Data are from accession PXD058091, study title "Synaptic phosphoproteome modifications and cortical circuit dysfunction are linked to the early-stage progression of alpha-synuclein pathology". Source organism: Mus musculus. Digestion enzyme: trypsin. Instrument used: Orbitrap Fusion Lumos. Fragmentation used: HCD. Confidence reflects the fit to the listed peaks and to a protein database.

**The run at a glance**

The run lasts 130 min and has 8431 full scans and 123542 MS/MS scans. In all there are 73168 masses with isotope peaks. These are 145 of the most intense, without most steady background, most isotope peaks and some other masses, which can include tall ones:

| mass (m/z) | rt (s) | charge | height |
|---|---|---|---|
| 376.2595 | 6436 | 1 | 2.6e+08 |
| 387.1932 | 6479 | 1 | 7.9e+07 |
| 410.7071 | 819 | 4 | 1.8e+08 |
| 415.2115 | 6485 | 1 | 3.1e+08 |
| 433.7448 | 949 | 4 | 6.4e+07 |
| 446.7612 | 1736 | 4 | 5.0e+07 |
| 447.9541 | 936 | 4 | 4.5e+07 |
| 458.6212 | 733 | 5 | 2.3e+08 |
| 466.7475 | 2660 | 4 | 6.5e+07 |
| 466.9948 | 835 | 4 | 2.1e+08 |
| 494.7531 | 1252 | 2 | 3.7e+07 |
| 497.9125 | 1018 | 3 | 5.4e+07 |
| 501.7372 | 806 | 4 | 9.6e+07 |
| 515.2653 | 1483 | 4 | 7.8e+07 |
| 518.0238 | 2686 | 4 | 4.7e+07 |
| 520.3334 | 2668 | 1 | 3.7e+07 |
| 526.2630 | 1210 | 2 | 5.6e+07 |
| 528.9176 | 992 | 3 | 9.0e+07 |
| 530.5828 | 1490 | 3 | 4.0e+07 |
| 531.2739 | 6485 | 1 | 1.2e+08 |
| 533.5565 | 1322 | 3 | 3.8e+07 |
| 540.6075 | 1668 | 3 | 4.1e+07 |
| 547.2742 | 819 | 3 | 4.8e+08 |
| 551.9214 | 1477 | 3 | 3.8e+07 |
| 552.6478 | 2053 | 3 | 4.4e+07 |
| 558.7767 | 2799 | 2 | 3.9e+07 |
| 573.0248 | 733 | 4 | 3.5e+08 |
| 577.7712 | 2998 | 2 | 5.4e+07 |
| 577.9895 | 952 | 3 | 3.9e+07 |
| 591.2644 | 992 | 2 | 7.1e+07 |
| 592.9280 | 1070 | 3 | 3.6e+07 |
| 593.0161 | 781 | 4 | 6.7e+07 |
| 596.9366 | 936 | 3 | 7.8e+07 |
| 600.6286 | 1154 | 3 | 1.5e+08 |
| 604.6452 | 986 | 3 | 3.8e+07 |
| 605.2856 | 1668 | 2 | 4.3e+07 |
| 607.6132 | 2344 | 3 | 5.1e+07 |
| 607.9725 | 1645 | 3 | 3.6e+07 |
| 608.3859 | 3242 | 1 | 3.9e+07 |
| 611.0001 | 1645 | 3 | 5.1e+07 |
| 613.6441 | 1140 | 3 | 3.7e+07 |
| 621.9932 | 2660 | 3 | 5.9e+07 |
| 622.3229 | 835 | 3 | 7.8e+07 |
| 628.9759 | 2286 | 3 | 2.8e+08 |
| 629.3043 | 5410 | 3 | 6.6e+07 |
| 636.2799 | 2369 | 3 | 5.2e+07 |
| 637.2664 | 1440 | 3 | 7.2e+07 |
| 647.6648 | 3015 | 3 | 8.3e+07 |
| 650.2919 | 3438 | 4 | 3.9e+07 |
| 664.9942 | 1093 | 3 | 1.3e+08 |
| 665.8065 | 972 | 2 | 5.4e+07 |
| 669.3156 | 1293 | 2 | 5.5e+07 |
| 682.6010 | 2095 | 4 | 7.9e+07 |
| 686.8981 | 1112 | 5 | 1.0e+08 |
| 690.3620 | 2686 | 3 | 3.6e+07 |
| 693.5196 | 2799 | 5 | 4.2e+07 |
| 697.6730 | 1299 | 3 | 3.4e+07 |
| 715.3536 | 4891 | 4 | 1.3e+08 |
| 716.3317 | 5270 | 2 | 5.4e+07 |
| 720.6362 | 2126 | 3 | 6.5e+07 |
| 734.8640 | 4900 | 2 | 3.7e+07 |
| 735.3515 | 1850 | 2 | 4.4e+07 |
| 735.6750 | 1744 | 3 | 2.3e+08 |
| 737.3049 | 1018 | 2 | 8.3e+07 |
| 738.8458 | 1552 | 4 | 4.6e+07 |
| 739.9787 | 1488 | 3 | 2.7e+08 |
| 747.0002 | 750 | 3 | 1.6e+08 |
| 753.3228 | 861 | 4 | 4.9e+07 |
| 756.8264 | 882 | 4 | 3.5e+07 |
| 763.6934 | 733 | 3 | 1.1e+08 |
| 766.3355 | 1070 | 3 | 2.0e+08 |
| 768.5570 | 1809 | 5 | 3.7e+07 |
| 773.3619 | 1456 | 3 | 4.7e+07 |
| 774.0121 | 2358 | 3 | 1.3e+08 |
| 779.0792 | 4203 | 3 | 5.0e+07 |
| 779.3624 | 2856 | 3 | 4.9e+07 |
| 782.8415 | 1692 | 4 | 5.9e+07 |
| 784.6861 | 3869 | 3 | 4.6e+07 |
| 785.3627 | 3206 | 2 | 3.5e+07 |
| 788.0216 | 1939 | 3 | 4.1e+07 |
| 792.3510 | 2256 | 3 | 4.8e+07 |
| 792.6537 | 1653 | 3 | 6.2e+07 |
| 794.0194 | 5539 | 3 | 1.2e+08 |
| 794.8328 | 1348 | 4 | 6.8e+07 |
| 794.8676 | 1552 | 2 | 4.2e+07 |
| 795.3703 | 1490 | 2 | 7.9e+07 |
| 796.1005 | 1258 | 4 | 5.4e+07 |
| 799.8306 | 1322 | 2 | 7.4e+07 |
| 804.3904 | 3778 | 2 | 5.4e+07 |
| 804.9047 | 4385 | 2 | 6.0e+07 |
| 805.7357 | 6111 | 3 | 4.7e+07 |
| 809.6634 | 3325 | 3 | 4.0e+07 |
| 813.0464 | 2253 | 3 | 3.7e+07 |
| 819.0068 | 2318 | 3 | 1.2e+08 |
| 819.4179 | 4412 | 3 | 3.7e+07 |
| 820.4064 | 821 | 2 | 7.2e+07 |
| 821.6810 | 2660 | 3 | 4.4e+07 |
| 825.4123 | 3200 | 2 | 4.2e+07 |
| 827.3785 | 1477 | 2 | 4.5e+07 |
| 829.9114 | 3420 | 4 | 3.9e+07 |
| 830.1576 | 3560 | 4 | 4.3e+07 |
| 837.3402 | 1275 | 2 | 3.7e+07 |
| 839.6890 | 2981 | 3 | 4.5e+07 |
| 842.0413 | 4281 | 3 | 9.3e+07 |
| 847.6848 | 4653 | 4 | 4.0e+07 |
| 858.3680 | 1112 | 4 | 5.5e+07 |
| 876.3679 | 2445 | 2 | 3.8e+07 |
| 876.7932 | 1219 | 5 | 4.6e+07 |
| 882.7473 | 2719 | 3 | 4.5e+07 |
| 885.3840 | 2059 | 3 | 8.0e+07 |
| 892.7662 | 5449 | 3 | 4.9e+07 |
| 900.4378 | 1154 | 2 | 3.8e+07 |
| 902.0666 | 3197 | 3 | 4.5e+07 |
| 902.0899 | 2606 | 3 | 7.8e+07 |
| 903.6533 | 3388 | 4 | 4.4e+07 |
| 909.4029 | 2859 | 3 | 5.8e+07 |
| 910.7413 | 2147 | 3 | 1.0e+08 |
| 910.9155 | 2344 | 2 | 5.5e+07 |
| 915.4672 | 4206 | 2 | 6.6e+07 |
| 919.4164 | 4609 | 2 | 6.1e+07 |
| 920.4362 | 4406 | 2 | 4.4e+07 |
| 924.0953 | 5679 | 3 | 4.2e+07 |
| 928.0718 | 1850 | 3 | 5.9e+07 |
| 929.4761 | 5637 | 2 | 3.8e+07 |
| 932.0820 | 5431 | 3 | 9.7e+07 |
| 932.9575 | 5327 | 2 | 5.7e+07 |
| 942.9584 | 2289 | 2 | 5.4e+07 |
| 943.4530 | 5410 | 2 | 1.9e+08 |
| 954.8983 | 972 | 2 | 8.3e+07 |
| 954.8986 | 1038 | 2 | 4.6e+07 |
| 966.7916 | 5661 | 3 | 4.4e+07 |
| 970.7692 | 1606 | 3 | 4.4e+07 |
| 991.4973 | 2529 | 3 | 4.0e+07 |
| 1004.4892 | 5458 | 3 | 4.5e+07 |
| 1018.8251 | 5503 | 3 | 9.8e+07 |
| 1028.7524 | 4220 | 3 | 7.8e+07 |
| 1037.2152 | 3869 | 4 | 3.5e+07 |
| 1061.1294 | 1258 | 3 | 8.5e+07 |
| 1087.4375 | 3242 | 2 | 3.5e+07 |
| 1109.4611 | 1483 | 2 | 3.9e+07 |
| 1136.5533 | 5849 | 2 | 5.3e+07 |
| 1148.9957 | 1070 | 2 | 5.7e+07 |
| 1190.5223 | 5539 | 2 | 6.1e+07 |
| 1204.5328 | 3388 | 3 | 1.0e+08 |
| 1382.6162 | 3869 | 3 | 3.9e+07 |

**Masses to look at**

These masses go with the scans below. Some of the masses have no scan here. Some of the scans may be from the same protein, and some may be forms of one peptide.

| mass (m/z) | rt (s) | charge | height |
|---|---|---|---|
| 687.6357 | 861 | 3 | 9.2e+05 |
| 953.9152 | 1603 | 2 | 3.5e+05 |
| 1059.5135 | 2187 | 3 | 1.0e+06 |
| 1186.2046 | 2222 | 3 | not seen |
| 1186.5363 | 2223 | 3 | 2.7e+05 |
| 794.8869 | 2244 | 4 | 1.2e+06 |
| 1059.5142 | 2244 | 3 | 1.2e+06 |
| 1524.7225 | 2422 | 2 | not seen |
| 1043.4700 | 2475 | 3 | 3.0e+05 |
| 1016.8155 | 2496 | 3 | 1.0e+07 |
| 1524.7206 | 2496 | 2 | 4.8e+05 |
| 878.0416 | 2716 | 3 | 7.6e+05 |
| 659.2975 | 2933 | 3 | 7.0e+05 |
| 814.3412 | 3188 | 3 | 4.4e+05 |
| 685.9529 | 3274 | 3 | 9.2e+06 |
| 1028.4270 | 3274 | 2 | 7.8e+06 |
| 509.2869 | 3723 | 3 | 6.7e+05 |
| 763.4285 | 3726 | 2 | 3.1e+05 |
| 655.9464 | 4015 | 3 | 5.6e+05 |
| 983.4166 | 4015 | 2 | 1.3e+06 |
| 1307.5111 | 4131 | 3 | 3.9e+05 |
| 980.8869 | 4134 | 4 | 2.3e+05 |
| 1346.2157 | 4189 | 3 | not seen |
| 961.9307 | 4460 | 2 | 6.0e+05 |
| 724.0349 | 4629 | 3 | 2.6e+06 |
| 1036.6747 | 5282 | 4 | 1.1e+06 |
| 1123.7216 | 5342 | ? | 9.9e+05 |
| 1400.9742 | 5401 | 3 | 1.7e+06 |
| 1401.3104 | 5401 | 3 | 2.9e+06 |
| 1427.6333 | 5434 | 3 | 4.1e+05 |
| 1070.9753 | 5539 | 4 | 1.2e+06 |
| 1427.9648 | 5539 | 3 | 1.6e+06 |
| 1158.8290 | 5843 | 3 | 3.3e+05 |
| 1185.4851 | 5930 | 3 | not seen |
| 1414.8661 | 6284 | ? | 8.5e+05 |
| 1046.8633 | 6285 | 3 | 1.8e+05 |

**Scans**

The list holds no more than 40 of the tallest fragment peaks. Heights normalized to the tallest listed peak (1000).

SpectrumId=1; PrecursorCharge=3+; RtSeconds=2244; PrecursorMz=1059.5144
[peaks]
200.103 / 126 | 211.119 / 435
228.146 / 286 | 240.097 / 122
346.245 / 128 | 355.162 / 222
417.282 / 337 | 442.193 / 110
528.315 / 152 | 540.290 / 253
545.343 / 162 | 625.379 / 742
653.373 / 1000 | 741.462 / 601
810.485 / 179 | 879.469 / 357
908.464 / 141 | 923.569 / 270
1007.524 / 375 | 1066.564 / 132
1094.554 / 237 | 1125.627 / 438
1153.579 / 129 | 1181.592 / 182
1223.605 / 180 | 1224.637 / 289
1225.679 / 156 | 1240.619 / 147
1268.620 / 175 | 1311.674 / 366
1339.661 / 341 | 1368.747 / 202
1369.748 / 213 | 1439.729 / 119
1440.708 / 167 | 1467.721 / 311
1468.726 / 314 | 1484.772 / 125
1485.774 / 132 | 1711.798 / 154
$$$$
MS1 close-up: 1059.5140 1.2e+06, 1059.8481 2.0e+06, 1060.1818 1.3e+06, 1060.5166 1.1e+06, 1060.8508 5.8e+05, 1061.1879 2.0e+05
Assignments:
346.245: y3
417.282: y4
545.343: y5
741.462: y7
908.464: y8
1223.605: y11
228.146: b2
540.290: b5
653.373: b6
879.469: b8
1007.524: b9
1094.554: b10
1181.592: b11
1268.620: b12
1339.661: b13
1467.721: b14
528.315: y5-NH3
810.485: y8-H3PO4
923.569: y9-H3PO4
1125.627: y11-H3PO4
1368.747: y14-H3PO4
211.119: b2-NH3
625.379: a6
1066.564: a10
1311.674: a13
1439.729: a14
200.103: int AQ
355.162: int PEQ
442.193: int PEQS
1369.748: y14-H3PO4+i
1468.726: b14+i
Peptide candidates:
* ARPSQLPEQSSSAQQN[+0.9840]GSVSDIS[+79.9663]PVQAAKK (confidence 0.75)
* ARPSQLPEQSSSAQQNGSVSDIS[+79.9663]PVQAAKK picked at isotope +1 (confidence 0.10)
The 1 Da shift has two readings: isotope or deamidation.
Protein: Isoform 1 of Kinesin-like protein KIF2A (Kif2a, P28740-1) (or a close relative)

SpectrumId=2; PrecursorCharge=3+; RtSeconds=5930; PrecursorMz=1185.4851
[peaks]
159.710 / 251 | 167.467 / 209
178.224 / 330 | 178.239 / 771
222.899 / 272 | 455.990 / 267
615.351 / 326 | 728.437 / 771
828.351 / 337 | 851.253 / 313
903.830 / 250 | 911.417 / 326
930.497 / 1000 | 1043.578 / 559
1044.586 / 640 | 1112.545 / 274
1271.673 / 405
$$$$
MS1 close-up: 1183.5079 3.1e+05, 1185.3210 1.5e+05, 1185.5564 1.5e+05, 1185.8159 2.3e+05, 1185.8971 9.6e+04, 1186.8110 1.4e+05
Assignments: -
Peptide candidates: not identified

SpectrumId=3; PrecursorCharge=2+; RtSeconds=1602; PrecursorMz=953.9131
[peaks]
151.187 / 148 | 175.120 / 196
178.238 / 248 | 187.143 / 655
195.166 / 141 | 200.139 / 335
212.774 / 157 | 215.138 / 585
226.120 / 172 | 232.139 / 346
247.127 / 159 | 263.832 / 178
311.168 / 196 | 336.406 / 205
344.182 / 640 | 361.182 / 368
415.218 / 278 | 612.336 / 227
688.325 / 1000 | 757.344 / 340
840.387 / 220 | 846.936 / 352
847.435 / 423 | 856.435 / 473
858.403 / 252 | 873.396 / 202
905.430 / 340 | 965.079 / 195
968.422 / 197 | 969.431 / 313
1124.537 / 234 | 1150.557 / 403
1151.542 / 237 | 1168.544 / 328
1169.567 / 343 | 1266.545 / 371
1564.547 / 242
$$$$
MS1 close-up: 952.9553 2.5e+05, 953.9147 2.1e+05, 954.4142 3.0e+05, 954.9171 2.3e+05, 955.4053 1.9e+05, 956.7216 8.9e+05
Assignments:
175.120: y1
232.139: y2
361.182: y3
688.325: y6
215.138: b2
344.182: b3
415.218: b4
757.344: y7-H3PO4
1266.545: y11-H3PO4
612.336: b6-H3PO4
187.143: a2
200.139: int AK
Peptide candidates:
* TLEAKS[+79.9663]IQTS[+79.9663]PTEEGR (confidence 0.90)
Protein: Formin-2 (Fmn2, Q9JL04)

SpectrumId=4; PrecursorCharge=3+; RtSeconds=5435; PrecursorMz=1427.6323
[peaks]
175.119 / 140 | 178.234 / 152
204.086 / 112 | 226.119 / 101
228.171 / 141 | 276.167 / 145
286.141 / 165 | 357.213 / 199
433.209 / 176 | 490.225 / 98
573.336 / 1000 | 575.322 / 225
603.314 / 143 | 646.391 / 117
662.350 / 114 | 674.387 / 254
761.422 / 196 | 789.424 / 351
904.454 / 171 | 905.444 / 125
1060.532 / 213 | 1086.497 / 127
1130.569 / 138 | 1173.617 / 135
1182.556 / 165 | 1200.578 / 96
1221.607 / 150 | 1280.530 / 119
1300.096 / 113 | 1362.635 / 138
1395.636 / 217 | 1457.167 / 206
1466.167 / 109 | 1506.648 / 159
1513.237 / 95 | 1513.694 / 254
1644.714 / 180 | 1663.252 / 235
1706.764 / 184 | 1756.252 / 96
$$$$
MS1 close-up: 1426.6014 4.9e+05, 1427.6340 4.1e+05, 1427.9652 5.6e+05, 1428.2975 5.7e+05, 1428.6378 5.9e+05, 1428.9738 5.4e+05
Assignments:
175.119: y1
276.167: y2
573.336: y5
1280.530: y10
228.171: b2
357.213: b3
674.387: b6
761.422: b7
1060.532: b10
1173.617: b11
789.424: y7-H3PO4
904.454: y8-H3PO4
1644.714: y14-H3PO4
1300.096: y24-H3PO4^2
646.391: a6
Peptide candidates:
* VKEFGISPSDIPFS[+79.9663]QGGGSRPDLSPSYDYDDFS[+79.9663]PSITR (confidence 0.40)
* VKEFGISPSDIPFSQGGGSRPDLS[+79.9663]PSYDYDDFS[+79.9663]PSITR (confidence 0.35)
* VKEFGISPSDIPFSQGGGS[+79.9663]RPDLSPSYDYDDFS[+79.9663]PSITR (confidence 0.10)
Too few site-determining ions to place the modification firmly.
Protein: Isoform 1 of Kinesin-like protein KIF2A (Kif2a, P28740-1)

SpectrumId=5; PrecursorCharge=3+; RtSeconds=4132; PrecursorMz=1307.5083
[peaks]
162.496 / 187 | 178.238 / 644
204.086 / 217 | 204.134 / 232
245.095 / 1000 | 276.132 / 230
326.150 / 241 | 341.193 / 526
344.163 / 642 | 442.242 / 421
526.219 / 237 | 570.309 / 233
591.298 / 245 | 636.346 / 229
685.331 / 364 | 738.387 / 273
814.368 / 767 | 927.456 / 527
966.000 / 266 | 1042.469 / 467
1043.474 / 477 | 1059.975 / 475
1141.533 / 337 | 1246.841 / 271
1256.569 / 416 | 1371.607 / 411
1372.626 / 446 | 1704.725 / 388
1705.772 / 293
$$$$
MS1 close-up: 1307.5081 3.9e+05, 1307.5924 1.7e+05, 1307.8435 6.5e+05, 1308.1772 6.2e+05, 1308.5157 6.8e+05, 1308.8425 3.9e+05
Assignments:
204.134: y2
341.193: y3
442.242: y4
570.309: y5
685.331: y6
814.368: y7
927.456: y8
1042.469: y9
1141.533: y10
1256.569: y11
1371.607: y12
526.219: b5
245.095: int PM[+15.9949]
276.132: int FQ
344.163: int PM[+15.9949]V
1043.474: y9+i
Peptide candidates:
* GPQQDS[+79.9663]DS[+79.9663]DDGEALGGNPM[+15.9949]VAGFQDDVDIEDQTHGK (confidence 0.90)
Protein: Rab-like protein 6 (Rabl6, Q5U3K5)

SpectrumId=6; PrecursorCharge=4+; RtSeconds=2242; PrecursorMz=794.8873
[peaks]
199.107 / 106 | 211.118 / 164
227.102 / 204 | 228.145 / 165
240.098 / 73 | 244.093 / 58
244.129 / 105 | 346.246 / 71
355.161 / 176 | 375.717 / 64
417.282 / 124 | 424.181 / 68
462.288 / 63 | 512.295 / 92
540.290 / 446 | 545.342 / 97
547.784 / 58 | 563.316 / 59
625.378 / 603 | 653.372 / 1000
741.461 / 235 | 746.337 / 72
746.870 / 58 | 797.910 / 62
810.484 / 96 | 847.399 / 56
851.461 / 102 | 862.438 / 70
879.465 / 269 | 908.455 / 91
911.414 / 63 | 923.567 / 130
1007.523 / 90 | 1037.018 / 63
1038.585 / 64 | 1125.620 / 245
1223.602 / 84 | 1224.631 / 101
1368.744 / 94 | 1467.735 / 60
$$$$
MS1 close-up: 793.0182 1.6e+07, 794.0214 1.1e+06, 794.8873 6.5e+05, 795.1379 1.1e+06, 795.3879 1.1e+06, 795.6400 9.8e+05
Assignments:
346.246: y3
417.282: y4
545.342: y5
741.461: y7
908.455: y8
1223.602: y11
228.145: b2
540.290: b5
653.372: b6
375.717: b7^2
879.465: b8
1007.523: b9
547.784: b10^2
1467.735: b14
810.484: y8-H3PO4
923.567: y9-H3PO4
462.288: y9-H3PO4^2
1038.585: y10-H3PO4
1125.620: y11-H3PO4
563.316: y11-H3PO4^2
1368.744: y14-H3PO4
211.118: b2-NH3
862.438: b8-NH3
847.399: b16-NH3^2
512.295: a5
625.378: a6
199.107: int PE-CO
227.102: int PE
244.093: int QN[+0.9840]
244.129: int GSV
355.161: int PEQ
Peptide candidates:
* ARPSQLPEQSSSAQQN[+0.9840]GSVSDIS[+79.9663]PVQAAKK (confidence 0.70)
* ARPSQLPEQSSSAQQNGSVSDIS[+79.9663]PVQAAKK picked at isotope +1 (confidence 0.10)
The 1 Da shift has two readings: isotope or deamidation.
Protein: Isoform 1 of Kinesin-like protein KIF2A (Kif2a, P28740-1) (or a close relative)

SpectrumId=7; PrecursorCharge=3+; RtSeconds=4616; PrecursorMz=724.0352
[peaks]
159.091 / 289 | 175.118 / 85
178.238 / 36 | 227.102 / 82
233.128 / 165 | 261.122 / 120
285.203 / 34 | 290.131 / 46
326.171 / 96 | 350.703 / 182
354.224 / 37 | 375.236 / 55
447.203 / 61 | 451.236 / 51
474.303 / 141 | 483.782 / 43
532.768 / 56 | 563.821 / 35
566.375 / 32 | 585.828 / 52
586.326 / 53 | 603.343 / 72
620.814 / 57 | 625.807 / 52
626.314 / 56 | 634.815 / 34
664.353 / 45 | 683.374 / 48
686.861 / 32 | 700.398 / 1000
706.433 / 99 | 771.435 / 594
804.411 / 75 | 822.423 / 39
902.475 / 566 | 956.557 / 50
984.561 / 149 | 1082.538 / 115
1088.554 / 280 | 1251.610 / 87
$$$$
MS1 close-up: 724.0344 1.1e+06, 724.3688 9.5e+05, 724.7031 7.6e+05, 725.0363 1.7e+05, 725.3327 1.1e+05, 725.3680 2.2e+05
Assignments:
175.118: y1
375.236: y3
474.303: y4
603.343: y5
700.398: y6
350.703: y6^2
771.435: y7
902.475: y8
1088.554: y9
1251.610: y10
626.314: y10^2
285.203: b2
664.353: b5
822.423: b7
1082.538: b9
634.815: b10^2
683.374: y6-NH3
354.224: b3-H3PO4
566.375: b5-H3PO4
804.411: b7-H2O
451.236: b8-H2O^2
984.561: b9-H3PO4
532.768: b9-H2O^2
585.828: b10-H3PO4^2
625.807: b10-H2O^2
686.861: b12-H3PO4^2
227.102: int PE
233.128: int PY-CO
261.122: int PY
326.171: int PEV
447.203: int PYW
159.091: imm. W
586.326: b10-H3PO4^2+i
Peptide candidates:
* RKS[+79.9663]LVGTPYWMAPEVISR (confidence 0.99)
Protein: Serine/threonine-protein kinase PAK 5 (Pak5, Q8C015) (or a close relative)

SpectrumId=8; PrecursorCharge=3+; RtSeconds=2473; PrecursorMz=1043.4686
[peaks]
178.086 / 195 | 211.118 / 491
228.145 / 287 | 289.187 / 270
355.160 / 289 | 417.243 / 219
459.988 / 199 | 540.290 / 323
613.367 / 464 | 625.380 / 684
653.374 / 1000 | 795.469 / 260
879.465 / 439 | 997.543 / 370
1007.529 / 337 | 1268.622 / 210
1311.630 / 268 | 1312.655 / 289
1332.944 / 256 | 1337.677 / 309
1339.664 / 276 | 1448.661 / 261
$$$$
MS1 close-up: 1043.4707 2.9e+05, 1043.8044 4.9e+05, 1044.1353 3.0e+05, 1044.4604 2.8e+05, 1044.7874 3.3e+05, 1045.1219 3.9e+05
Assignments:
289.187: y3
417.243: y4
613.367: y6
228.145: b2
540.290: b5
653.374: b6
879.465: b8
1007.529: b9
1268.622: b12
1339.664: b13
795.469: y8-H3PO4
997.543: y10-H3PO4
211.118: b2-NH3
625.380: a6
355.160: int PEQ
Peptide candidates:
* ARPSQLPEQSSSAQQNGS[+79.9663]VSDIS[+79.9663]PVQAAK picked at isotope +1 (confidence 0.55)
* ARPSQLPEQSSSAQQN[+0.9840]GS[+79.9663]VS[+79.9663]DISPVQAAK (confidence 0.15)
* ARPSQLPEQSSSAQQNGSVS[+79.9663]DIS[+79.9663]PVQAAK picked at isotope +1 (confidence 0.05)
Protein: Isoform 1 of Kinesin-like protein KIF2A (Kif2a, P28740-1) (or a close relative), if the peptide is right

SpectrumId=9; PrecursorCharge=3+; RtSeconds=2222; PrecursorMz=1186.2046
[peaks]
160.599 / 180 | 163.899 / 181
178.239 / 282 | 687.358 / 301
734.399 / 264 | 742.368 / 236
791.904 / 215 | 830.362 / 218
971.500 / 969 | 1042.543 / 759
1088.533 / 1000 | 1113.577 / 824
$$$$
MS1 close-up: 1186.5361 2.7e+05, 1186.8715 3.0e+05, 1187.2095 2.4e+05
Assignments: -
Peptide candidates: unassigned

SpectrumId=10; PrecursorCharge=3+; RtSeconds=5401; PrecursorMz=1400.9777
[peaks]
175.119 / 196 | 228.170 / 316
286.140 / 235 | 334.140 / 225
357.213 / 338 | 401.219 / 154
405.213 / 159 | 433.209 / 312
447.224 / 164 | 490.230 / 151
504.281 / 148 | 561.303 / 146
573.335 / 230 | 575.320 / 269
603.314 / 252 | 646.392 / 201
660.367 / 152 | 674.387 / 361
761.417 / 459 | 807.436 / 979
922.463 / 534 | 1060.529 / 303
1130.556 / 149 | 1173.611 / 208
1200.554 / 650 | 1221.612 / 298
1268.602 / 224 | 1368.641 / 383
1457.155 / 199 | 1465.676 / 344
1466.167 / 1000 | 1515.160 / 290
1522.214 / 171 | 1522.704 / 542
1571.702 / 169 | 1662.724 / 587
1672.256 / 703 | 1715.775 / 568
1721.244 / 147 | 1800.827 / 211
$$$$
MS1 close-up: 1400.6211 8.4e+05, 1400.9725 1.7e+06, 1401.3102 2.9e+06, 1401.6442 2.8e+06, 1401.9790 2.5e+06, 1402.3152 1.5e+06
Assignments:
175.119: y1
573.335: y5
660.367: y6
807.436: y7
922.463: y8
1200.554: y10
1662.724: y14
228.170: b2
357.213: b3
504.281: b4
561.303: b5
674.387: b6
761.417: b7
1060.529: b10
1173.611: b11
1465.676: y27-H3PO4^2
1522.214: y28-H3PO4^2
646.392: a6
334.140: int EFG
405.213: int KEF
447.224: int EFGI
1466.167: y27-H3PO4^2+i
1522.704: y28-H3PO4^2+i
Peptide candidates:
* VKEFGISPSDIPFSQGGGSRPDLS[+79.9663]PSYDYDDFSPSITR (confidence 0.65)
* VKEFGISPSDIPFS[+79.9663]QGGGSRPDLSPSYDYDDFSPSITR (confidence 0.10)
* VKEFGISPSDIPFSQGGGS[+79.9663]RPDLSPSYDYDDFSPSITR (confidence 0.10)
Too few site-determining ions to place the modification firmly.
Protein: Isoform 1 of Kinesin-like protein KIF2A (Kif2a, P28740-1)

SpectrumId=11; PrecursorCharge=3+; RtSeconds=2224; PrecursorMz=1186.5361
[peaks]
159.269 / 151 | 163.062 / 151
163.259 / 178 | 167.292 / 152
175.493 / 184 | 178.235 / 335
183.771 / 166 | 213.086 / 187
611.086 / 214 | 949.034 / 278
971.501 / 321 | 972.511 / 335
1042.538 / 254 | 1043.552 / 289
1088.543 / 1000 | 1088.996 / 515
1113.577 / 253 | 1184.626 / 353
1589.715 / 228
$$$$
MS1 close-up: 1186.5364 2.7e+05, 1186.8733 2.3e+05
Assignments: -
Peptide candidates: unidentified

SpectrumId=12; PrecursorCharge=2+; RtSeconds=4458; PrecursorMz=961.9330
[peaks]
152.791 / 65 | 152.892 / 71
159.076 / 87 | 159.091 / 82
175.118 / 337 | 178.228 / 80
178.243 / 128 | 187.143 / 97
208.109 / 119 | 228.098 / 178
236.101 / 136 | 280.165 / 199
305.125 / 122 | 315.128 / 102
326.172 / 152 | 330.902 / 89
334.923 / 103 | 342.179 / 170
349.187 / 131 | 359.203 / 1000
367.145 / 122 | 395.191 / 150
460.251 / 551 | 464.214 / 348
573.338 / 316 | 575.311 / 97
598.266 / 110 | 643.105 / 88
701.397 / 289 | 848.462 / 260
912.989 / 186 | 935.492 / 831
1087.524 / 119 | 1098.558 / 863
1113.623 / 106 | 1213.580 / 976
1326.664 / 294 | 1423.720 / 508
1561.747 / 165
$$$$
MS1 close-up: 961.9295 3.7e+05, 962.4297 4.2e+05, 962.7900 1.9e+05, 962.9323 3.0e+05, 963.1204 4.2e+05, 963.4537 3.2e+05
Assignments:
175.118: y1
359.203: y3
460.251: y4
573.338: y5
701.397: y6
848.462: y7
935.492: y8
1098.558: y9
1213.580: y10
1326.664: y11
1423.720: y12
159.076: b2
342.179: y3-NH3
228.098: b3-H2O
315.128: b4-H2O
326.172: int PLD
Peptide candidates:
* ASSSS[+79.9663]PLDYSFQLTPSR (confidence 0.45)
* ASS[+79.9663]SSPLDYSFQLTPSR (confidence 0.35)
* ASSS[+79.9663]SPLDYSFQLTPSR (confidence 0.15)
Too few site-determining ions to place the modification firmly.
Protein: Serine/threonine-protein kinase PAK 5 (Pak5, Q8C015)

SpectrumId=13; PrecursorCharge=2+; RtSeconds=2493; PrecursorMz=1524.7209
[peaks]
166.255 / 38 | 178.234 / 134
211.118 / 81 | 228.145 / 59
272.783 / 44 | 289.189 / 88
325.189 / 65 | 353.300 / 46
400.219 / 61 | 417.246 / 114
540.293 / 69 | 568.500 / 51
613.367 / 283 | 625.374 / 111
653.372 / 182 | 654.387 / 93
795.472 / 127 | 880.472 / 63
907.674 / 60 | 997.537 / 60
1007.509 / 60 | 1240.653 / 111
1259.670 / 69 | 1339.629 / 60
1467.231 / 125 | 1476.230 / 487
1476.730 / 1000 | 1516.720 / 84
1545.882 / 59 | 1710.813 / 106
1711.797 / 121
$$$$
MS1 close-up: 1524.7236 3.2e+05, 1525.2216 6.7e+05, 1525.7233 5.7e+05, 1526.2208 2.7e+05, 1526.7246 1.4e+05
Assignments:
289.189: y3
417.246: y4
613.367: y6
228.145: b2
540.293: b5
653.372: b6
1007.509: b9
400.219: y4-NH3
795.472: y8-H3PO4
997.537: y10-H3PO4
1240.653: y13-H3PO4
211.118: b2-NH3
625.374: a6
325.189: int PVQ
Peptide candidates:
* ARPSQLPEQSSSAQQNGSVSDIS[+79.9663]PVQAAK picked at isotope +1 (confidence 0.85)
Protein: Isoform 1 of Kinesin-like protein KIF2A (Kif2a, P28740-1) (or a close relative)

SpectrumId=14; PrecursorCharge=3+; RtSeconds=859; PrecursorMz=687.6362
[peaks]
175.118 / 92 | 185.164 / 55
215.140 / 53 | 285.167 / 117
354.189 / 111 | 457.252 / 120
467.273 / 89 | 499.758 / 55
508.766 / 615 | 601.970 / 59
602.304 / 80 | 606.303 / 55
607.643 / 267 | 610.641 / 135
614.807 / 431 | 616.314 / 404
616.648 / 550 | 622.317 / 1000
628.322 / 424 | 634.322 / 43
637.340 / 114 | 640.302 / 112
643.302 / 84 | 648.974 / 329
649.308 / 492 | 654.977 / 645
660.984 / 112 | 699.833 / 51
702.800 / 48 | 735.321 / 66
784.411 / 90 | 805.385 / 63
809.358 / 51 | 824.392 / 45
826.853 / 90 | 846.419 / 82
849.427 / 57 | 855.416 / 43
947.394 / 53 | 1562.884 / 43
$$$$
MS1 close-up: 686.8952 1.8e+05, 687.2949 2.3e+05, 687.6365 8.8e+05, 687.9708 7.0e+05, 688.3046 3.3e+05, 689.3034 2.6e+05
Assignments:
175.118: y1
457.252: y4
508.766: y9^2
614.807: y11^2
285.167: b2
784.411: y7-NH3
499.758: y9-H2O^2
354.189: b3-H3PO4
467.273: b4-H3PO4
735.321: b6-H3PO4
947.394: b8-H3PO4
654.977: parent-H3PO4^3
215.140: int LT
Peptide candidates:
* RQS[+79.9663]LTS[+79.9663]PDSQSTRPANR (confidence 0.95)
Protein: HECT-type E3 ubiquitin transferase (Herc1, E9PZP8)

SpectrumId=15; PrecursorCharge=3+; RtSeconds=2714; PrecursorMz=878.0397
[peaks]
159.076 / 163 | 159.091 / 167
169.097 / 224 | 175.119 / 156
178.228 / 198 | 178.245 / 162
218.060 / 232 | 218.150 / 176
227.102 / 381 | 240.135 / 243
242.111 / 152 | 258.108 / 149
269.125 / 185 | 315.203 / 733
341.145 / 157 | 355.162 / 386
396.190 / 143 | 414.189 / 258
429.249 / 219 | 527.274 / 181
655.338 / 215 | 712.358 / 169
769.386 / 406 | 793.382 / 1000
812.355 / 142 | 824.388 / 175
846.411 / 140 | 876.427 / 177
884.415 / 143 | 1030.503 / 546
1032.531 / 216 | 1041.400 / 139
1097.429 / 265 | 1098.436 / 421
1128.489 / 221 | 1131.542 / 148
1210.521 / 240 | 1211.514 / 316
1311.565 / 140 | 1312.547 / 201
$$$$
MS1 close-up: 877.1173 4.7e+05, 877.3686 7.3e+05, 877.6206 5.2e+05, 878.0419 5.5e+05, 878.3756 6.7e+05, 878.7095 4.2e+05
Assignments:
218.150: y2
315.203: y3
429.249: y4
655.338: y6
712.358: y7
769.386: y8
884.415: y9
159.076: b2
1311.565: y13-H2O
1312.547: y13-NH3
240.135: int PAA
258.108: int AAD
269.125: int PGN
341.145: int PEN
355.162: int PAAD
Peptide candidates:
* SALPAADS[+79.9663]PGNLEDSDQDGGPENPAK (confidence 0.50)
* SALPAADSPGNLEDS[+79.9663]DQDGGPENPAK (confidence 0.35)
Too few site-determining ions to place the modification firmly.
Protein: Paraneoplastic antigen-like protein 8A (Pnma8a, Q80VM8)

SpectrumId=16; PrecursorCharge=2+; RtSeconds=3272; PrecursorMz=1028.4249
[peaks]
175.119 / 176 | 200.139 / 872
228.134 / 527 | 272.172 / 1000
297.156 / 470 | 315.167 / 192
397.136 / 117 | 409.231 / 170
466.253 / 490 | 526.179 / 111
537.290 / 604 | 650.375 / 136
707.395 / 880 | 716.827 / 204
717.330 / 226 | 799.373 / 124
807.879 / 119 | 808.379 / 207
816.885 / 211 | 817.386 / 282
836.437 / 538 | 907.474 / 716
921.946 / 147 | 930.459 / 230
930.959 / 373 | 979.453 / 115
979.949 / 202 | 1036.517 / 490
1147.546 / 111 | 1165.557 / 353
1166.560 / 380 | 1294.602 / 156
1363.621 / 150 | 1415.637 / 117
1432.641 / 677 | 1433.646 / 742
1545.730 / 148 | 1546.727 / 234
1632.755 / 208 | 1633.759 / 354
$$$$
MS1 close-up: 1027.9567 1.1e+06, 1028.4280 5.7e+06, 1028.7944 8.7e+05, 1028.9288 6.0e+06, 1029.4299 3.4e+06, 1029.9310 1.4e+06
Assignments:
175.119: y1
272.172: y2
409.231: y3
466.253: y4
537.290: y5
650.375: y6
707.395: y7
836.437: y8
907.474: y9
1036.517: y10
1165.557: y11
1294.602: y12
228.134: b2
315.167: b3
1147.546: y11-H2O
1363.621: y13-H3PO4
297.156: b3-H2O
200.139: a2
1166.560: y11+i
Peptide candidates:
* NISLS[+79.9663]S[+79.9663]EEEAEGLAGHPR (confidence 0.85)
* NIS[+79.9663]LSS[+79.9663]EEEAEGLAGHPR (confidence 0.10)
Too few site-determining ions to place the modification firmly.
Protein: Rab-like protein 6 (Rabl6, Q5U3K5)

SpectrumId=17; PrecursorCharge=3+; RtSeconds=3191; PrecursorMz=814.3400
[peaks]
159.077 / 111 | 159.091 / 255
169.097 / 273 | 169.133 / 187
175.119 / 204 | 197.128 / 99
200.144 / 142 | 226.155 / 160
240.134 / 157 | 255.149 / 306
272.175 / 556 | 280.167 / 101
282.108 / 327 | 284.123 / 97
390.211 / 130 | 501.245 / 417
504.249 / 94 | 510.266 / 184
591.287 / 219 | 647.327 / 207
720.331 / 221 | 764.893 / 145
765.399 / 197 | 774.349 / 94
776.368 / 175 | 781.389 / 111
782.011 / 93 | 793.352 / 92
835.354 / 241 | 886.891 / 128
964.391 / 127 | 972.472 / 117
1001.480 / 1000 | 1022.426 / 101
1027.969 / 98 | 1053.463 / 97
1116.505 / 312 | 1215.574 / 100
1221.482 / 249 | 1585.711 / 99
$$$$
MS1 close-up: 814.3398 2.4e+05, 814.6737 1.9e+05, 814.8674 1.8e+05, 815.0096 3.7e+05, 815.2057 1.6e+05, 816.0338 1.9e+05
Assignments:
175.119: y1
510.266: y4
647.327: y5
776.368: y6
1001.480: y8
501.245: y8^2
1116.505: y9
1215.574: y10
793.352: y14-H3PO4^2
1022.426: y18-H3PO4^2
272.175: a2
159.091: imm. W
Peptide candidates:
* WITDNQDS[+79.9663]ADVDPQEHSFTR (confidence 0.85)
* WIT[+79.9663]DNQDSADVDPQEHSFTR (confidence 0.05)
Too few site-determining ions to place the modification firmly.
Protein: HECT-type E3 ubiquitin transferase (Herc1, E9PZP8)

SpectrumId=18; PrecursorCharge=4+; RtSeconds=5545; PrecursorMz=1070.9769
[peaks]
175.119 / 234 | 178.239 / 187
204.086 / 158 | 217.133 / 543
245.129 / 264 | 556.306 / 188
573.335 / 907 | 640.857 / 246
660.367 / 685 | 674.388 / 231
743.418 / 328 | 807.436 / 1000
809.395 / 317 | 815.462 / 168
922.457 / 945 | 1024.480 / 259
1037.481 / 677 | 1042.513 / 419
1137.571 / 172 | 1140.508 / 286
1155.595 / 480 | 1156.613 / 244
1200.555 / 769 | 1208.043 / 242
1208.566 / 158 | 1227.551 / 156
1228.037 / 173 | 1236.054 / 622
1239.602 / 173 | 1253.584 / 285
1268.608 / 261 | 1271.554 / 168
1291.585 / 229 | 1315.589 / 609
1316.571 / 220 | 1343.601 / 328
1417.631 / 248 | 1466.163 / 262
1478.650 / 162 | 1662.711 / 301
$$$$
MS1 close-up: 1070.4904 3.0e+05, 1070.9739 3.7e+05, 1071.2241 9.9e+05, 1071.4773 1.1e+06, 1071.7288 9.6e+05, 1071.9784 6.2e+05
Assignments:
175.119: y1
573.335: y5
660.367: y6
807.436: y7
922.457: y8
1037.481: y9
1200.555: y10
1315.589: y11
1478.650: y12
1662.711: y14
1228.037: y21^2
674.388: b6
1140.508: b10
1253.584: b11
556.306: y5-NH3
1236.054: y23-H3PO4^2
1343.601: y25-H3PO4^2
743.418: b7-H3PO4
1042.513: b10-H3PO4
1155.595: b11-H3PO4
217.133: int PF-CO
245.129: int PF
Peptide candidates:
* VKEFGIS[+79.9663]PSDIPFSQGGGSRPDLS[+79.9663]PSYDYDDFSPSITR (confidence 0.70)
* VKEFGIS[+79.9663]PSDIPFSQGGGS[+79.9663]RPDLSPSYDYDDFSPSITR (confidence 0.15)
Too few site-determining ions to place the modification firmly.
Protein: Isoform 1 of Kinesin-like protein KIF2A (Kif2a, P28740-1)

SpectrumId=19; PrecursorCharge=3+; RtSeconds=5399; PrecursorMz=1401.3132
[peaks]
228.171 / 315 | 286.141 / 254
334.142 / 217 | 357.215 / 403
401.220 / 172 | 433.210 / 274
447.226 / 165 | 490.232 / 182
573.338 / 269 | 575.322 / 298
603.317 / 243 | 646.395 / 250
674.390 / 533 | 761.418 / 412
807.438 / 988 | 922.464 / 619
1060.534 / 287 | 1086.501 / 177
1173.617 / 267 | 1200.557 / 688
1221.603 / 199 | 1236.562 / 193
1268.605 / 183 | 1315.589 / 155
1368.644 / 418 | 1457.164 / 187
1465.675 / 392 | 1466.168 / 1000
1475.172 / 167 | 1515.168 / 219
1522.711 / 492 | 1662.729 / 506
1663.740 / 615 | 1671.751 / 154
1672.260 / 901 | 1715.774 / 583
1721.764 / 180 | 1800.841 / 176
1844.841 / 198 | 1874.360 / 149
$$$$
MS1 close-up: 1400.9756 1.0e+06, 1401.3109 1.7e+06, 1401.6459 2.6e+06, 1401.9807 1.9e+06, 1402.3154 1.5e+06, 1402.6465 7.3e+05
Assignments:
573.338: y5
807.438: y7
922.464: y8
1200.557: y10
1315.589: y11
1662.729: y14
228.171: b2
357.215: b3
674.390: b6
761.418: b7
1060.534: b10
1173.617: b11
1844.841: y16-H2O
1466.168: y27-H3PO4^2
1522.711: y28-H3PO4^2
1672.260: y31-H3PO4^2
1715.774: y32-H3PO4^2
1800.841: y34-H3PO4^2
1874.360: y35-H3PO4^2
1221.603: b24-H3PO4^2
646.395: a6
1368.644: parent-H3PO4^3
334.142: int EFG
447.226: int EFGI
1663.740: y14+i
Peptide candidates:
* VKEFGISPSDIPFSQ[+0.9840]GGGS[+79.9663]RPDLSPSYDYDDFSPSITR (confidence 0.90)
Protein: Isoform 1 of Kinesin-like protein KIF2A (Kif2a, P28740-1)

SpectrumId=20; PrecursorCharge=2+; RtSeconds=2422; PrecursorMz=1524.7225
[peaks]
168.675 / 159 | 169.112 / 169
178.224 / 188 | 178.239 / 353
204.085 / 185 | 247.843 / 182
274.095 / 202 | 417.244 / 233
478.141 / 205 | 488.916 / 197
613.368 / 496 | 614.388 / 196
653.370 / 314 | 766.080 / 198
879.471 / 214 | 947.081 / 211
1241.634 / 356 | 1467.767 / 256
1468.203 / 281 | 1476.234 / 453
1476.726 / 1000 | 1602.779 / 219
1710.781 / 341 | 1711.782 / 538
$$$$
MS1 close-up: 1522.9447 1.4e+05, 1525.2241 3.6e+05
Assignments:
417.244: y4
613.368: y6
653.370: b6
879.471: b8
Peptide candidates:
* ARPSQLPEQSSSAQQNGSVSDIS[+79.9663]PVQAAK picked at isotope +1 (confidence 0.35)
* ARPSQLPEQSSSAQQNGSVS[+79.9663]DISPVQAAK picked at isotope +1 (confidence 0.05)
Too few site-determining ions to place the modification firmly.
Protein: Isoform 1 of Kinesin-like protein KIF2A (Kif2a, P28740-1) (or a close relative), if the peptide is right

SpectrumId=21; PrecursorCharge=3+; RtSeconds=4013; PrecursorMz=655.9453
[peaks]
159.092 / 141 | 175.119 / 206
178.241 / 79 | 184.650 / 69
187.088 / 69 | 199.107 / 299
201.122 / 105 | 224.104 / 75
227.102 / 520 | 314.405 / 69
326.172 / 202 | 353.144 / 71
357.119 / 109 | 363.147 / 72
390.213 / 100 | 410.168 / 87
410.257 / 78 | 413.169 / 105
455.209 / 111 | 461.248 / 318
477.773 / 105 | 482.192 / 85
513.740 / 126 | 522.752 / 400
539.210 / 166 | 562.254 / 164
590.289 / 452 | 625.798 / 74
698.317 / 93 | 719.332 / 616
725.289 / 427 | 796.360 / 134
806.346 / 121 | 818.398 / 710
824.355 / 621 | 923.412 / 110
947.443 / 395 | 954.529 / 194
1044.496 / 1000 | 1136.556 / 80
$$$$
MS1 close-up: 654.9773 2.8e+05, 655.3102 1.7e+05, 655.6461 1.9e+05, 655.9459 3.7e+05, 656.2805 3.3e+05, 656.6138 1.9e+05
Assignments:
175.119: y1
390.213: y3
461.248: y4
590.289: y5
719.332: y6
818.398: y7
947.443: y8
1044.496: y9
522.752: y9^2
224.104: b3-H3PO4
410.168: b5-H3PO4
539.210: b6-H3PO4
725.289: b7-H3PO4
824.355: b8-H3PO4
199.107: int PE-CO
227.102: int PE
326.172: int VPE
413.169: int PGEE
698.317: int PGEEWV
159.092: imm. W
Peptide candidates:
* GS[+79.9663]PGEEWVPEVEEASQR (confidence 0.99)
Protein: Formin-2 (Fmn2, Q9JL04)

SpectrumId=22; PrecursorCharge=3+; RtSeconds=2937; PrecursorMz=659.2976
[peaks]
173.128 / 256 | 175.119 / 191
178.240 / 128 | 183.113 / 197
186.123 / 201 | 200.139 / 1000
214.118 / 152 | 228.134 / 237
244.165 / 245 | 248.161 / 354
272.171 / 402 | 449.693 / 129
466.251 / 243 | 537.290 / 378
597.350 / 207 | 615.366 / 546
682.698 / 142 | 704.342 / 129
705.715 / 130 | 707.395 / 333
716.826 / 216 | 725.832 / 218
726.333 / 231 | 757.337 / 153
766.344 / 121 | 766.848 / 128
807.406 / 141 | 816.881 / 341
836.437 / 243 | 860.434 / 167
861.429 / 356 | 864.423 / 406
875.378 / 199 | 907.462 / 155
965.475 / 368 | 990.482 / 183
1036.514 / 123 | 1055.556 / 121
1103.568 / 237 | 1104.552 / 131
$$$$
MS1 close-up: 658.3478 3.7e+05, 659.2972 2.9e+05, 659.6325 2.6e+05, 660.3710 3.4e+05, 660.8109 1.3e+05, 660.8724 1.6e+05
Compared with scan 16, the neutral mass is about 79.96 Da lighter. Shared peaks include scan 16's b2, y1, y2, y4, y5, y7, y8 and y10.
Assignments:
175.119: y1
272.171: y2
466.251: y4
537.290: y5
707.395: y7
836.437: y8
1036.514: y10
228.134: b2
725.832: y14-H3PO4^2
200.139: a2
726.333: y14-H3PO4^2+i
Peptide candidates:
* NISLS[+79.9663]SEEEAEGLAGHPR (confidence 0.70)
* NISLSS[+79.9663]EEEAEGLAGHPR (confidence 0.25)
Too few site-determining ions to place the modification firmly.
Protein: Rab-like protein 6 (Rabl6, Q5U3K5)

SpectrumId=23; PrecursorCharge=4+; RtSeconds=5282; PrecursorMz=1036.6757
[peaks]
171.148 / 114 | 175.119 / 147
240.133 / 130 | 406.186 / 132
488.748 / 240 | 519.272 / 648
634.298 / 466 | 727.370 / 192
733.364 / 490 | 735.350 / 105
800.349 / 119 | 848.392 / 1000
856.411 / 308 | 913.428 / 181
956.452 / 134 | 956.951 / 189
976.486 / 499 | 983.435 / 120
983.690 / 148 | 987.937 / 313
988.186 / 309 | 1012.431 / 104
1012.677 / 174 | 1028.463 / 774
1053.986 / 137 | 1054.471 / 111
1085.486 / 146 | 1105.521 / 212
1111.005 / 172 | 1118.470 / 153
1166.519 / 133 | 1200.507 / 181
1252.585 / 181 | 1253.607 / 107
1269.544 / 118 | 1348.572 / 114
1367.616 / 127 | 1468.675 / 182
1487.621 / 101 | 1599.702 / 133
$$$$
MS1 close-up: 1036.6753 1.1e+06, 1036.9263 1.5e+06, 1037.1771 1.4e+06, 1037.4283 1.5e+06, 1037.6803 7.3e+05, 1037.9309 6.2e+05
Assignments:
175.119: y1
406.186: y3
519.272: y4
634.298: y5
733.364: y6
848.392: y7
976.486: y8
488.748: y8^2
1105.521: y9
1252.585: y10
1367.616: y11
1468.675: y12
1599.702: y13
800.349: y13^2
956.452: y16^2
727.370: b6
856.411: b7
913.428: b8
1028.463: b9
1085.486: b10
1200.507: b11
1269.544: b12-H3PO4
171.148: a2
956.951: y16^2+i
Peptide candidates:
* VVDRQEEGN[+0.9840]GDS[+79.9663]GGS[+79.9663]FQNGHAQLMTDFEKDVDLAC[+57.0215]R picked at isotope +1 (confidence 0.90)
Protein: Adhesion G protein-coupled receptor B1 (Adgrb1, Q3UHD1)

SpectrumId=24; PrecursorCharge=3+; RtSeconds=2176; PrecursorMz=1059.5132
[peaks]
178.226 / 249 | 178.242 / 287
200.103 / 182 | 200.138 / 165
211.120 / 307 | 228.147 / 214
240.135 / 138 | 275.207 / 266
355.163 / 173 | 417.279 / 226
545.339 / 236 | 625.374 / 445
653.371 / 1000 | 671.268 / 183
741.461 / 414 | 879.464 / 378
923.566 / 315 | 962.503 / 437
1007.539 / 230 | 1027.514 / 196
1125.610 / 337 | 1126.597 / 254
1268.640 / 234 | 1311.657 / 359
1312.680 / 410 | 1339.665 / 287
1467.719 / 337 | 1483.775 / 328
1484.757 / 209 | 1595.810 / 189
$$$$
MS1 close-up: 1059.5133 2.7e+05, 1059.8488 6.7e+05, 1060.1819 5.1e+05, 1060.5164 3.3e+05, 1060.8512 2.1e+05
Assignments:
275.207: y2
417.279: y4
545.339: y5
741.461: y7
228.147: b2
653.371: b6
879.464: b8
1007.539: b9
1268.640: b12
1339.665: b13
1467.719: b14
923.566: y9-H3PO4
1125.610: y11-H3PO4
211.120: b2-NH3
625.374: a6
1311.657: a13
200.103: int AQ
200.138: int AK
355.163: int PEQ
Peptide candidates:
* ARPSQLPEQSSSAQQNGSVSDIS[+79.9663]PVQAAKK picked at isotope +1 (confidence 0.80)
* ARPSQLPEQSSSAQQN[+0.9840]GS[+79.9663]VSDISPVQAAKK (confidence 0.05)
Protein: Isoform 1 of Kinesin-like protein KIF2A (Kif2a, P28740-1) (or a close relative)

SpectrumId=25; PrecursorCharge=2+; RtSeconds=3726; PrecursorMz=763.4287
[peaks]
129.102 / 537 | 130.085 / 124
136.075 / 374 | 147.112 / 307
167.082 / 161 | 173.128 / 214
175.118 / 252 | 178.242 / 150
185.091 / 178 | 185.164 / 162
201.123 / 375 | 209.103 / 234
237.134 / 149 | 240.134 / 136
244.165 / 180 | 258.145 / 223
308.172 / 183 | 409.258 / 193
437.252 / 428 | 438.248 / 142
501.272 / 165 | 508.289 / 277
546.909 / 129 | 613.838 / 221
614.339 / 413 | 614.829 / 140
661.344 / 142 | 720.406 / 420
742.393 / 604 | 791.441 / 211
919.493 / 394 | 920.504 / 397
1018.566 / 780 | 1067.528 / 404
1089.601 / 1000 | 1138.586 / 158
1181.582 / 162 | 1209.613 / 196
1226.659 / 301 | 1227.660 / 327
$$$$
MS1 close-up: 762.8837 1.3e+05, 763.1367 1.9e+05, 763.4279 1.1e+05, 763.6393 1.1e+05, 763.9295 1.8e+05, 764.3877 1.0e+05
Assignments:
175.118: y1
720.406: y6
791.441: y7
919.493: y8
1018.566: y9
1089.601: y10
1226.659: y11
613.838: y11^2
201.123: b2
437.252: b4
508.289: b5
501.272: y9-NH3^2
1209.613: y11-NH3
173.128: a2
409.258: a4
209.103: int HA
237.134: int VH
308.172: int VHA
920.504: y8+i
1227.660: y11+i
Peptide candidates:
* SIVHAVQAGIFVER (confidence 0.99)
Protein: Dual specificity calcium/calmodulin-dependent 3',5'-cyclic nucleotide phosphodiesterase 1B (Pde1b, Q01065) (or a close relative)

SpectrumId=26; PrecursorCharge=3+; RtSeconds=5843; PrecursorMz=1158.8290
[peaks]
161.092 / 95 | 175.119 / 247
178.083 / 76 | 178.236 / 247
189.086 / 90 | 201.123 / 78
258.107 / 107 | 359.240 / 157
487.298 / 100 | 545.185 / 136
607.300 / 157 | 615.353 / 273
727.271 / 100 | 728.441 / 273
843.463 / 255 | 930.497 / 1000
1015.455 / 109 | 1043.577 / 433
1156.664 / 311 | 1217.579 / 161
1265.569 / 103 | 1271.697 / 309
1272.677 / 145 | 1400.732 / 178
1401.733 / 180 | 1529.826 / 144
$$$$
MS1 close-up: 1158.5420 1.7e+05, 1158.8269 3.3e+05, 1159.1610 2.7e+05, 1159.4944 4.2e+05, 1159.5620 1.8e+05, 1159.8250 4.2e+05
Assignments:
175.119: y1
359.240: y3
487.298: y4
615.353: y5
728.441: y6
843.463: y7
930.497: y8
1043.577: y9
1156.664: y10
1271.697: y11
1400.732: y12
189.086: b2
258.107: b3-H2O
161.092: a2
201.123: int LS
1401.733: y12+i
Peptide candidates:
* TSSGSDTDIYS[+79.9663]FHS[+79.9663]ATEQEDLLSDIQQAIR (confidence 0.10)
* TSSGS[+79.9663]DTDIYSFHS[+79.9663]ATEQEDLLSDIQQAIR (confidence 0.05)
* TSSGS[+79.9663]DTDIYS[+79.9663]FHSATEQEDLLSDIQQAIR (confidence 0.05)
* TSS[+79.9663]GSDTDIYSFHS[+79.9663]ATEQEDLLSDIQQAIR (confidence 0.05)
Too few site-determining ions to place the modification firmly.
Protein: Formin-2 (Fmn2, Q9JL04), if the peptide is right

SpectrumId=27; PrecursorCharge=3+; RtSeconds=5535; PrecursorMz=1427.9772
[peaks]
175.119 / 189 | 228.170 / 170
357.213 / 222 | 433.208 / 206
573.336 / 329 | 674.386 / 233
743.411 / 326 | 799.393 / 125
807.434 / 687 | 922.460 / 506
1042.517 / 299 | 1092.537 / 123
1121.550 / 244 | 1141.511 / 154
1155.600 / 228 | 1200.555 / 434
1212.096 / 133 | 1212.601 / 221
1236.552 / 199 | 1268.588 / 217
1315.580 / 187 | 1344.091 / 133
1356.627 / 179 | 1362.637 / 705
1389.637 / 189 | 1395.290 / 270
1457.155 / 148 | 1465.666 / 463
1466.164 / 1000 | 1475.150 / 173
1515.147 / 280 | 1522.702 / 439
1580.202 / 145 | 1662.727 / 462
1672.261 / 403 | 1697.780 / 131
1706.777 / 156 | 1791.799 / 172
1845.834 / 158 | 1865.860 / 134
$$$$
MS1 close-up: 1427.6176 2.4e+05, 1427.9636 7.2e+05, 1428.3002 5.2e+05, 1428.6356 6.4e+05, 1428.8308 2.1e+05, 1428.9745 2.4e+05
Compared with scan 19, this peptide measures about 79.99 Da heavier. Recurring here: that scan's b3, b6, y5, y7, y8, y10, y11 and y14.
Assignments:
175.119: y1
573.336: y5
807.434: y7
922.460: y8
1200.555: y10
1315.580: y11
1662.727: y14
1515.147: y27^2
228.170: b2
357.213: b3
674.386: b6
1344.091: y25-H3PO4^2
1466.164: y27-H3PO4^2
1522.702: y28-H3PO4^2
1580.202: y29-H3PO4^2
1672.261: y31-H3PO4^2
743.411: b7-H3PO4
1042.517: b10-H3PO4
1155.600: b11-H3PO4
1236.552: b11-NH3
1121.550: b22-H3PO4^2
1475.150: b27-H2O^2
1395.290: parent-H3PO4^3
Peptide candidates:
* VKEFGIS[+79.9663]PSDIPFSQ[+0.9840]GGGSRPDLS[+79.9663]PSYDYDDFSPSITR (confidence 0.90)
Protein: Isoform 1 of Kinesin-like protein KIF2A (Kif2a, P28740-1)

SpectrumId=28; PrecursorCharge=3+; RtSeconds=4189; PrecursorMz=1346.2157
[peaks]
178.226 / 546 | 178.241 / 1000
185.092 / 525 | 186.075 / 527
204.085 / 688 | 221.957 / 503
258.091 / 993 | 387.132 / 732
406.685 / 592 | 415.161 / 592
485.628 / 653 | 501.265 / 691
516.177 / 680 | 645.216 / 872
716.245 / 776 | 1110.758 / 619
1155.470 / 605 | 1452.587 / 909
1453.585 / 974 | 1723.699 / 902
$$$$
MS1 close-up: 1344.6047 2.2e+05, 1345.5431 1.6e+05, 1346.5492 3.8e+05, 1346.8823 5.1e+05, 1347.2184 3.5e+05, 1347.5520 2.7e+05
Assignments:
1155.470: y10
1452.587: y13
1723.699: y16
501.265: b6
387.132: int PC[+57.0215]E
516.177: int PC[+57.0215]EE
645.216: int PC[+57.0215]EEE
1453.585: y13+i
Peptide candidates:
* AASGITNQMSIDELS[+79.9663]PC[+57.0215]EEEAPSSPAEDEHNQNGNLD (confidence 0.45)
* AASGITNQMS[+79.9663]IDELSPC[+57.0215]EEEAPSSPAEDEHNQNGNLD (confidence 0.10)
Too few site-determining ions to place the modification firmly.
Protein: Dual specificity calcium/calmodulin-dependent 3',5'-cyclic nucleotide phosphodiesterase 1B (Pde1b, Q01065), if the peptide is right

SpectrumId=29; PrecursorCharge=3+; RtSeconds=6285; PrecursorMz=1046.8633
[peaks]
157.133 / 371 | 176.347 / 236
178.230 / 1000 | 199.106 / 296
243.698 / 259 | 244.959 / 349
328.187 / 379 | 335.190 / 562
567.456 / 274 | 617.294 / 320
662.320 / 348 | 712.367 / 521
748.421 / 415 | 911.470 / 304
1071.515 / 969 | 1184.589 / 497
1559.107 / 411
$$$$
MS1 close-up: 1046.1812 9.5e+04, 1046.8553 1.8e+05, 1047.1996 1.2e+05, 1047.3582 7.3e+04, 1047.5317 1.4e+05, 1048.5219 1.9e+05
Assignments:
335.190: y3
748.421: y7
911.470: y8
1071.515: b10
1184.589: b11
157.133: a2
328.187: int VDL
Peptide candidates:
* LAINQGMEVDLVTGLAIEEAC[+57.0215]YAQTISTK (confidence 0.60)
Protein: Methylglutaconyl-CoA hydratase, mitochondrial (Auh, Q9JLZ3), if the peptide is right

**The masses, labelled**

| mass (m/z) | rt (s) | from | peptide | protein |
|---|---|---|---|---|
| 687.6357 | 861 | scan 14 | RQS[+79.9663]LTS[+79.9663]PDSQSTRPANR | Herc1 |
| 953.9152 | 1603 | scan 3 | TLEAKS[+79.9663]IQTS[+79.9663]PTEEGR | Fmn2 |
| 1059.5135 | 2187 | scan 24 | ARPSQLPEQSSSAQQNGSVSDIS[+79.9663]PVQAAKK picked at isotope +1 (modification uncertain) | Kif2a (or a close relative) |
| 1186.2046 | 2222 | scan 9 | unassigned | - |
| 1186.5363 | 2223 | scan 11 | unassigned | - |
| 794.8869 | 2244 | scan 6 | ARPSQLPEQSSSAQQN[+0.9840]GSVSDIS[+79.9663]PVQAAKK (uncertain) | Kif2a (or a close relative) |
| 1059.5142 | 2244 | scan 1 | ARPSQLPEQSSSAQQN[+0.9840]GSVSDIS[+79.9663]PVQAAKK (uncertain) | Kif2a (or a close relative) |
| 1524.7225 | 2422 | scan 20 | ARPSQLPEQSSSAQQNGSVSDIS[+79.9663]PVQAAK picked at isotope +1 (only a guess) | Kif2a (or a close relative), if the peptide is right |
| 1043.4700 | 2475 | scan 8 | ARPSQLPEQSSSAQQNGS[+79.9663]VSDIS[+79.9663]PVQAAK picked at isotope +1 (uncertain) | Kif2a (or a close relative), if the peptide is right |
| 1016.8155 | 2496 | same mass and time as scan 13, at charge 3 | ARPSQLPEQSSSAQQNGSVSDIS[+79.9663]PVQAAK picked at isotope +1 | Kif2a (or a close relative) |
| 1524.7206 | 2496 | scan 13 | ARPSQLPEQSSSAQQNGSVSDIS[+79.9663]PVQAAK picked at isotope +1 | Kif2a (or a close relative) |
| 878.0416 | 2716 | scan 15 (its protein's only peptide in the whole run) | SALPAADS[+79.9663]PGNLEDSDQDGGPENPAK (site uncertain) | Pnma8a (rests on one peptide) |
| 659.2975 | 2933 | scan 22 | NISLS[+79.9663]SEEEAEGLAGHPR (site uncertain) | Rabl6 |
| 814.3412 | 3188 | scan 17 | WITDNQDS[+79.9663]ADVDPQEHSFTR (site uncertain) | Herc1 |
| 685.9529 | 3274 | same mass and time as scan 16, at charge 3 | NISLS[+79.9663]S[+79.9663]EEEAEGLAGHPR (site uncertain) | Rabl6 |
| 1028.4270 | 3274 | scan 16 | NISLS[+79.9663]S[+79.9663]EEEAEGLAGHPR (site uncertain) | Rabl6 |
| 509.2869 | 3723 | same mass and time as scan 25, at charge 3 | SIVHAVQAGIFVER | Pde1b (or a close relative) |
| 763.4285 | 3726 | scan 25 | SIVHAVQAGIFVER | Pde1b (or a close relative) |
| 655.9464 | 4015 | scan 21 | GS[+79.9663]PGEEWVPEVEEASQR | Fmn2 |
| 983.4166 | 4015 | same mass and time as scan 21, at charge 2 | GS[+79.9663]PGEEWVPEVEEASQR | Fmn2 |
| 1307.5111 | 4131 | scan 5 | GPQQDS[+79.9663]DS[+79.9663]DDGEALGGNPM[+15.9949]VAGFQDDVDIEDQTHGK | Rabl6 |
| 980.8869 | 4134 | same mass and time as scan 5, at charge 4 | GPQQDS[+79.9663]DS[+79.9663]DDGEALGGNPM[+15.9949]VAGFQDDVDIEDQTHGK | Rabl6 |
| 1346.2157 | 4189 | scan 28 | AASGITNQMSIDELS[+79.9663]PC[+57.0215]EEEAPSSPAEDEHNQNGNLD (only a guess) | Pde1b, if the peptide is right |
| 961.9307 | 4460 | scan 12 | ASSSS[+79.9663]PLDYSFQLTPSR (site uncertain) | Pak5 |
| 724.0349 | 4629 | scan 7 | RKS[+79.9663]LVGTPYWMAPEVISR | Pak5 (or a close relative) |
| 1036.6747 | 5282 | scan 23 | VVDRQEEGN[+0.9840]GDS[+79.9663]GGS[+79.9663]FQNGHAQLMTDFEKDVDLAC[+57.0215]R picked at isotope +1 | Adgrb1 |
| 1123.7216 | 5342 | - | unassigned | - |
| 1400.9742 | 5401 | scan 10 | VKEFGISPSDIPFSQGGGSRPDLS[+79.9663]PSYDYDDFSPSITR (site uncertain) | Kif2a |
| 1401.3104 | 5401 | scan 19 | VKEFGISPSDIPFSQ[+0.9840]GGGS[+79.9663]RPDLSPSYDYDDFSPSITR | Kif2a |
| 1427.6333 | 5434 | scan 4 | VKEFGISPSDIPFS[+79.9663]QGGGSRPDLSPSYDYDDFS[+79.9663]PSITR (site uncertain) | Kif2a |
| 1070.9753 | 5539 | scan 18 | VKEFGIS[+79.9663]PSDIPFSQGGGSRPDLS[+79.9663]PSYDYDDFSPSITR (site uncertain) | Kif2a |
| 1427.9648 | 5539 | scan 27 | VKEFGIS[+79.9663]PSDIPFSQ[+0.9840]GGGSRPDLS[+79.9663]PSYDYDDFSPSITR | Kif2a |
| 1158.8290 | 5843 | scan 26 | TSSGSDTDIYS[+79.9663]FHS[+79.9663]ATEQEDLLSDIQQAIR (only a guess) | Fmn2, if the peptide is right |
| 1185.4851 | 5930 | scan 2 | unassigned | - |
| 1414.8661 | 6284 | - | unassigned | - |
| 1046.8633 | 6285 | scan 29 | LAINQGMEVDLVTGLAIEEAC[+57.0215]YAQTISTK (uncertain) | Auh, if the peptide is right |

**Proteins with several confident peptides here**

- Scans 1, 4, 6, 10, 13, 18, 19, 24 and 27: 3 peptides of Isoform 1 of Kinesin-like protein KIF2A (Kif2a, P28740-1). These scans cover residues 90-119 and 522-559 of its 716 residues. 2 of the peptides could also come from a close relative. Scans 8 and 20 may belong here too.
- Scans 3 and 21: 2 peptides of Formin-2 (Fmn2, Q9JL04). These scans cover residues 338-354 and 715-730 of its 1578 residues. Scan 26 may belong here too.
- Scans 5, 16 and 22: 2 peptides of Rab-like protein 6 (Rabl6, Q5U3K5). These scans cover residues 431-466 and 478-495 of its 725 residues.
- Scans 7 and 12: 2 peptides of Serine/threonine-protein kinase PAK 5 (Pak5, Q8C015). These scans cover residues 222-238 and 600-617 of its 719 residues. 1 of the peptides could also come from a close relative.
- Scans 14 and 17: 2 peptides of HECT-type E3 ubiquitin transferase (Herc1, E9PZP8). These scans cover residues 1326-1345 and 2716-2732 of its 4859 residues.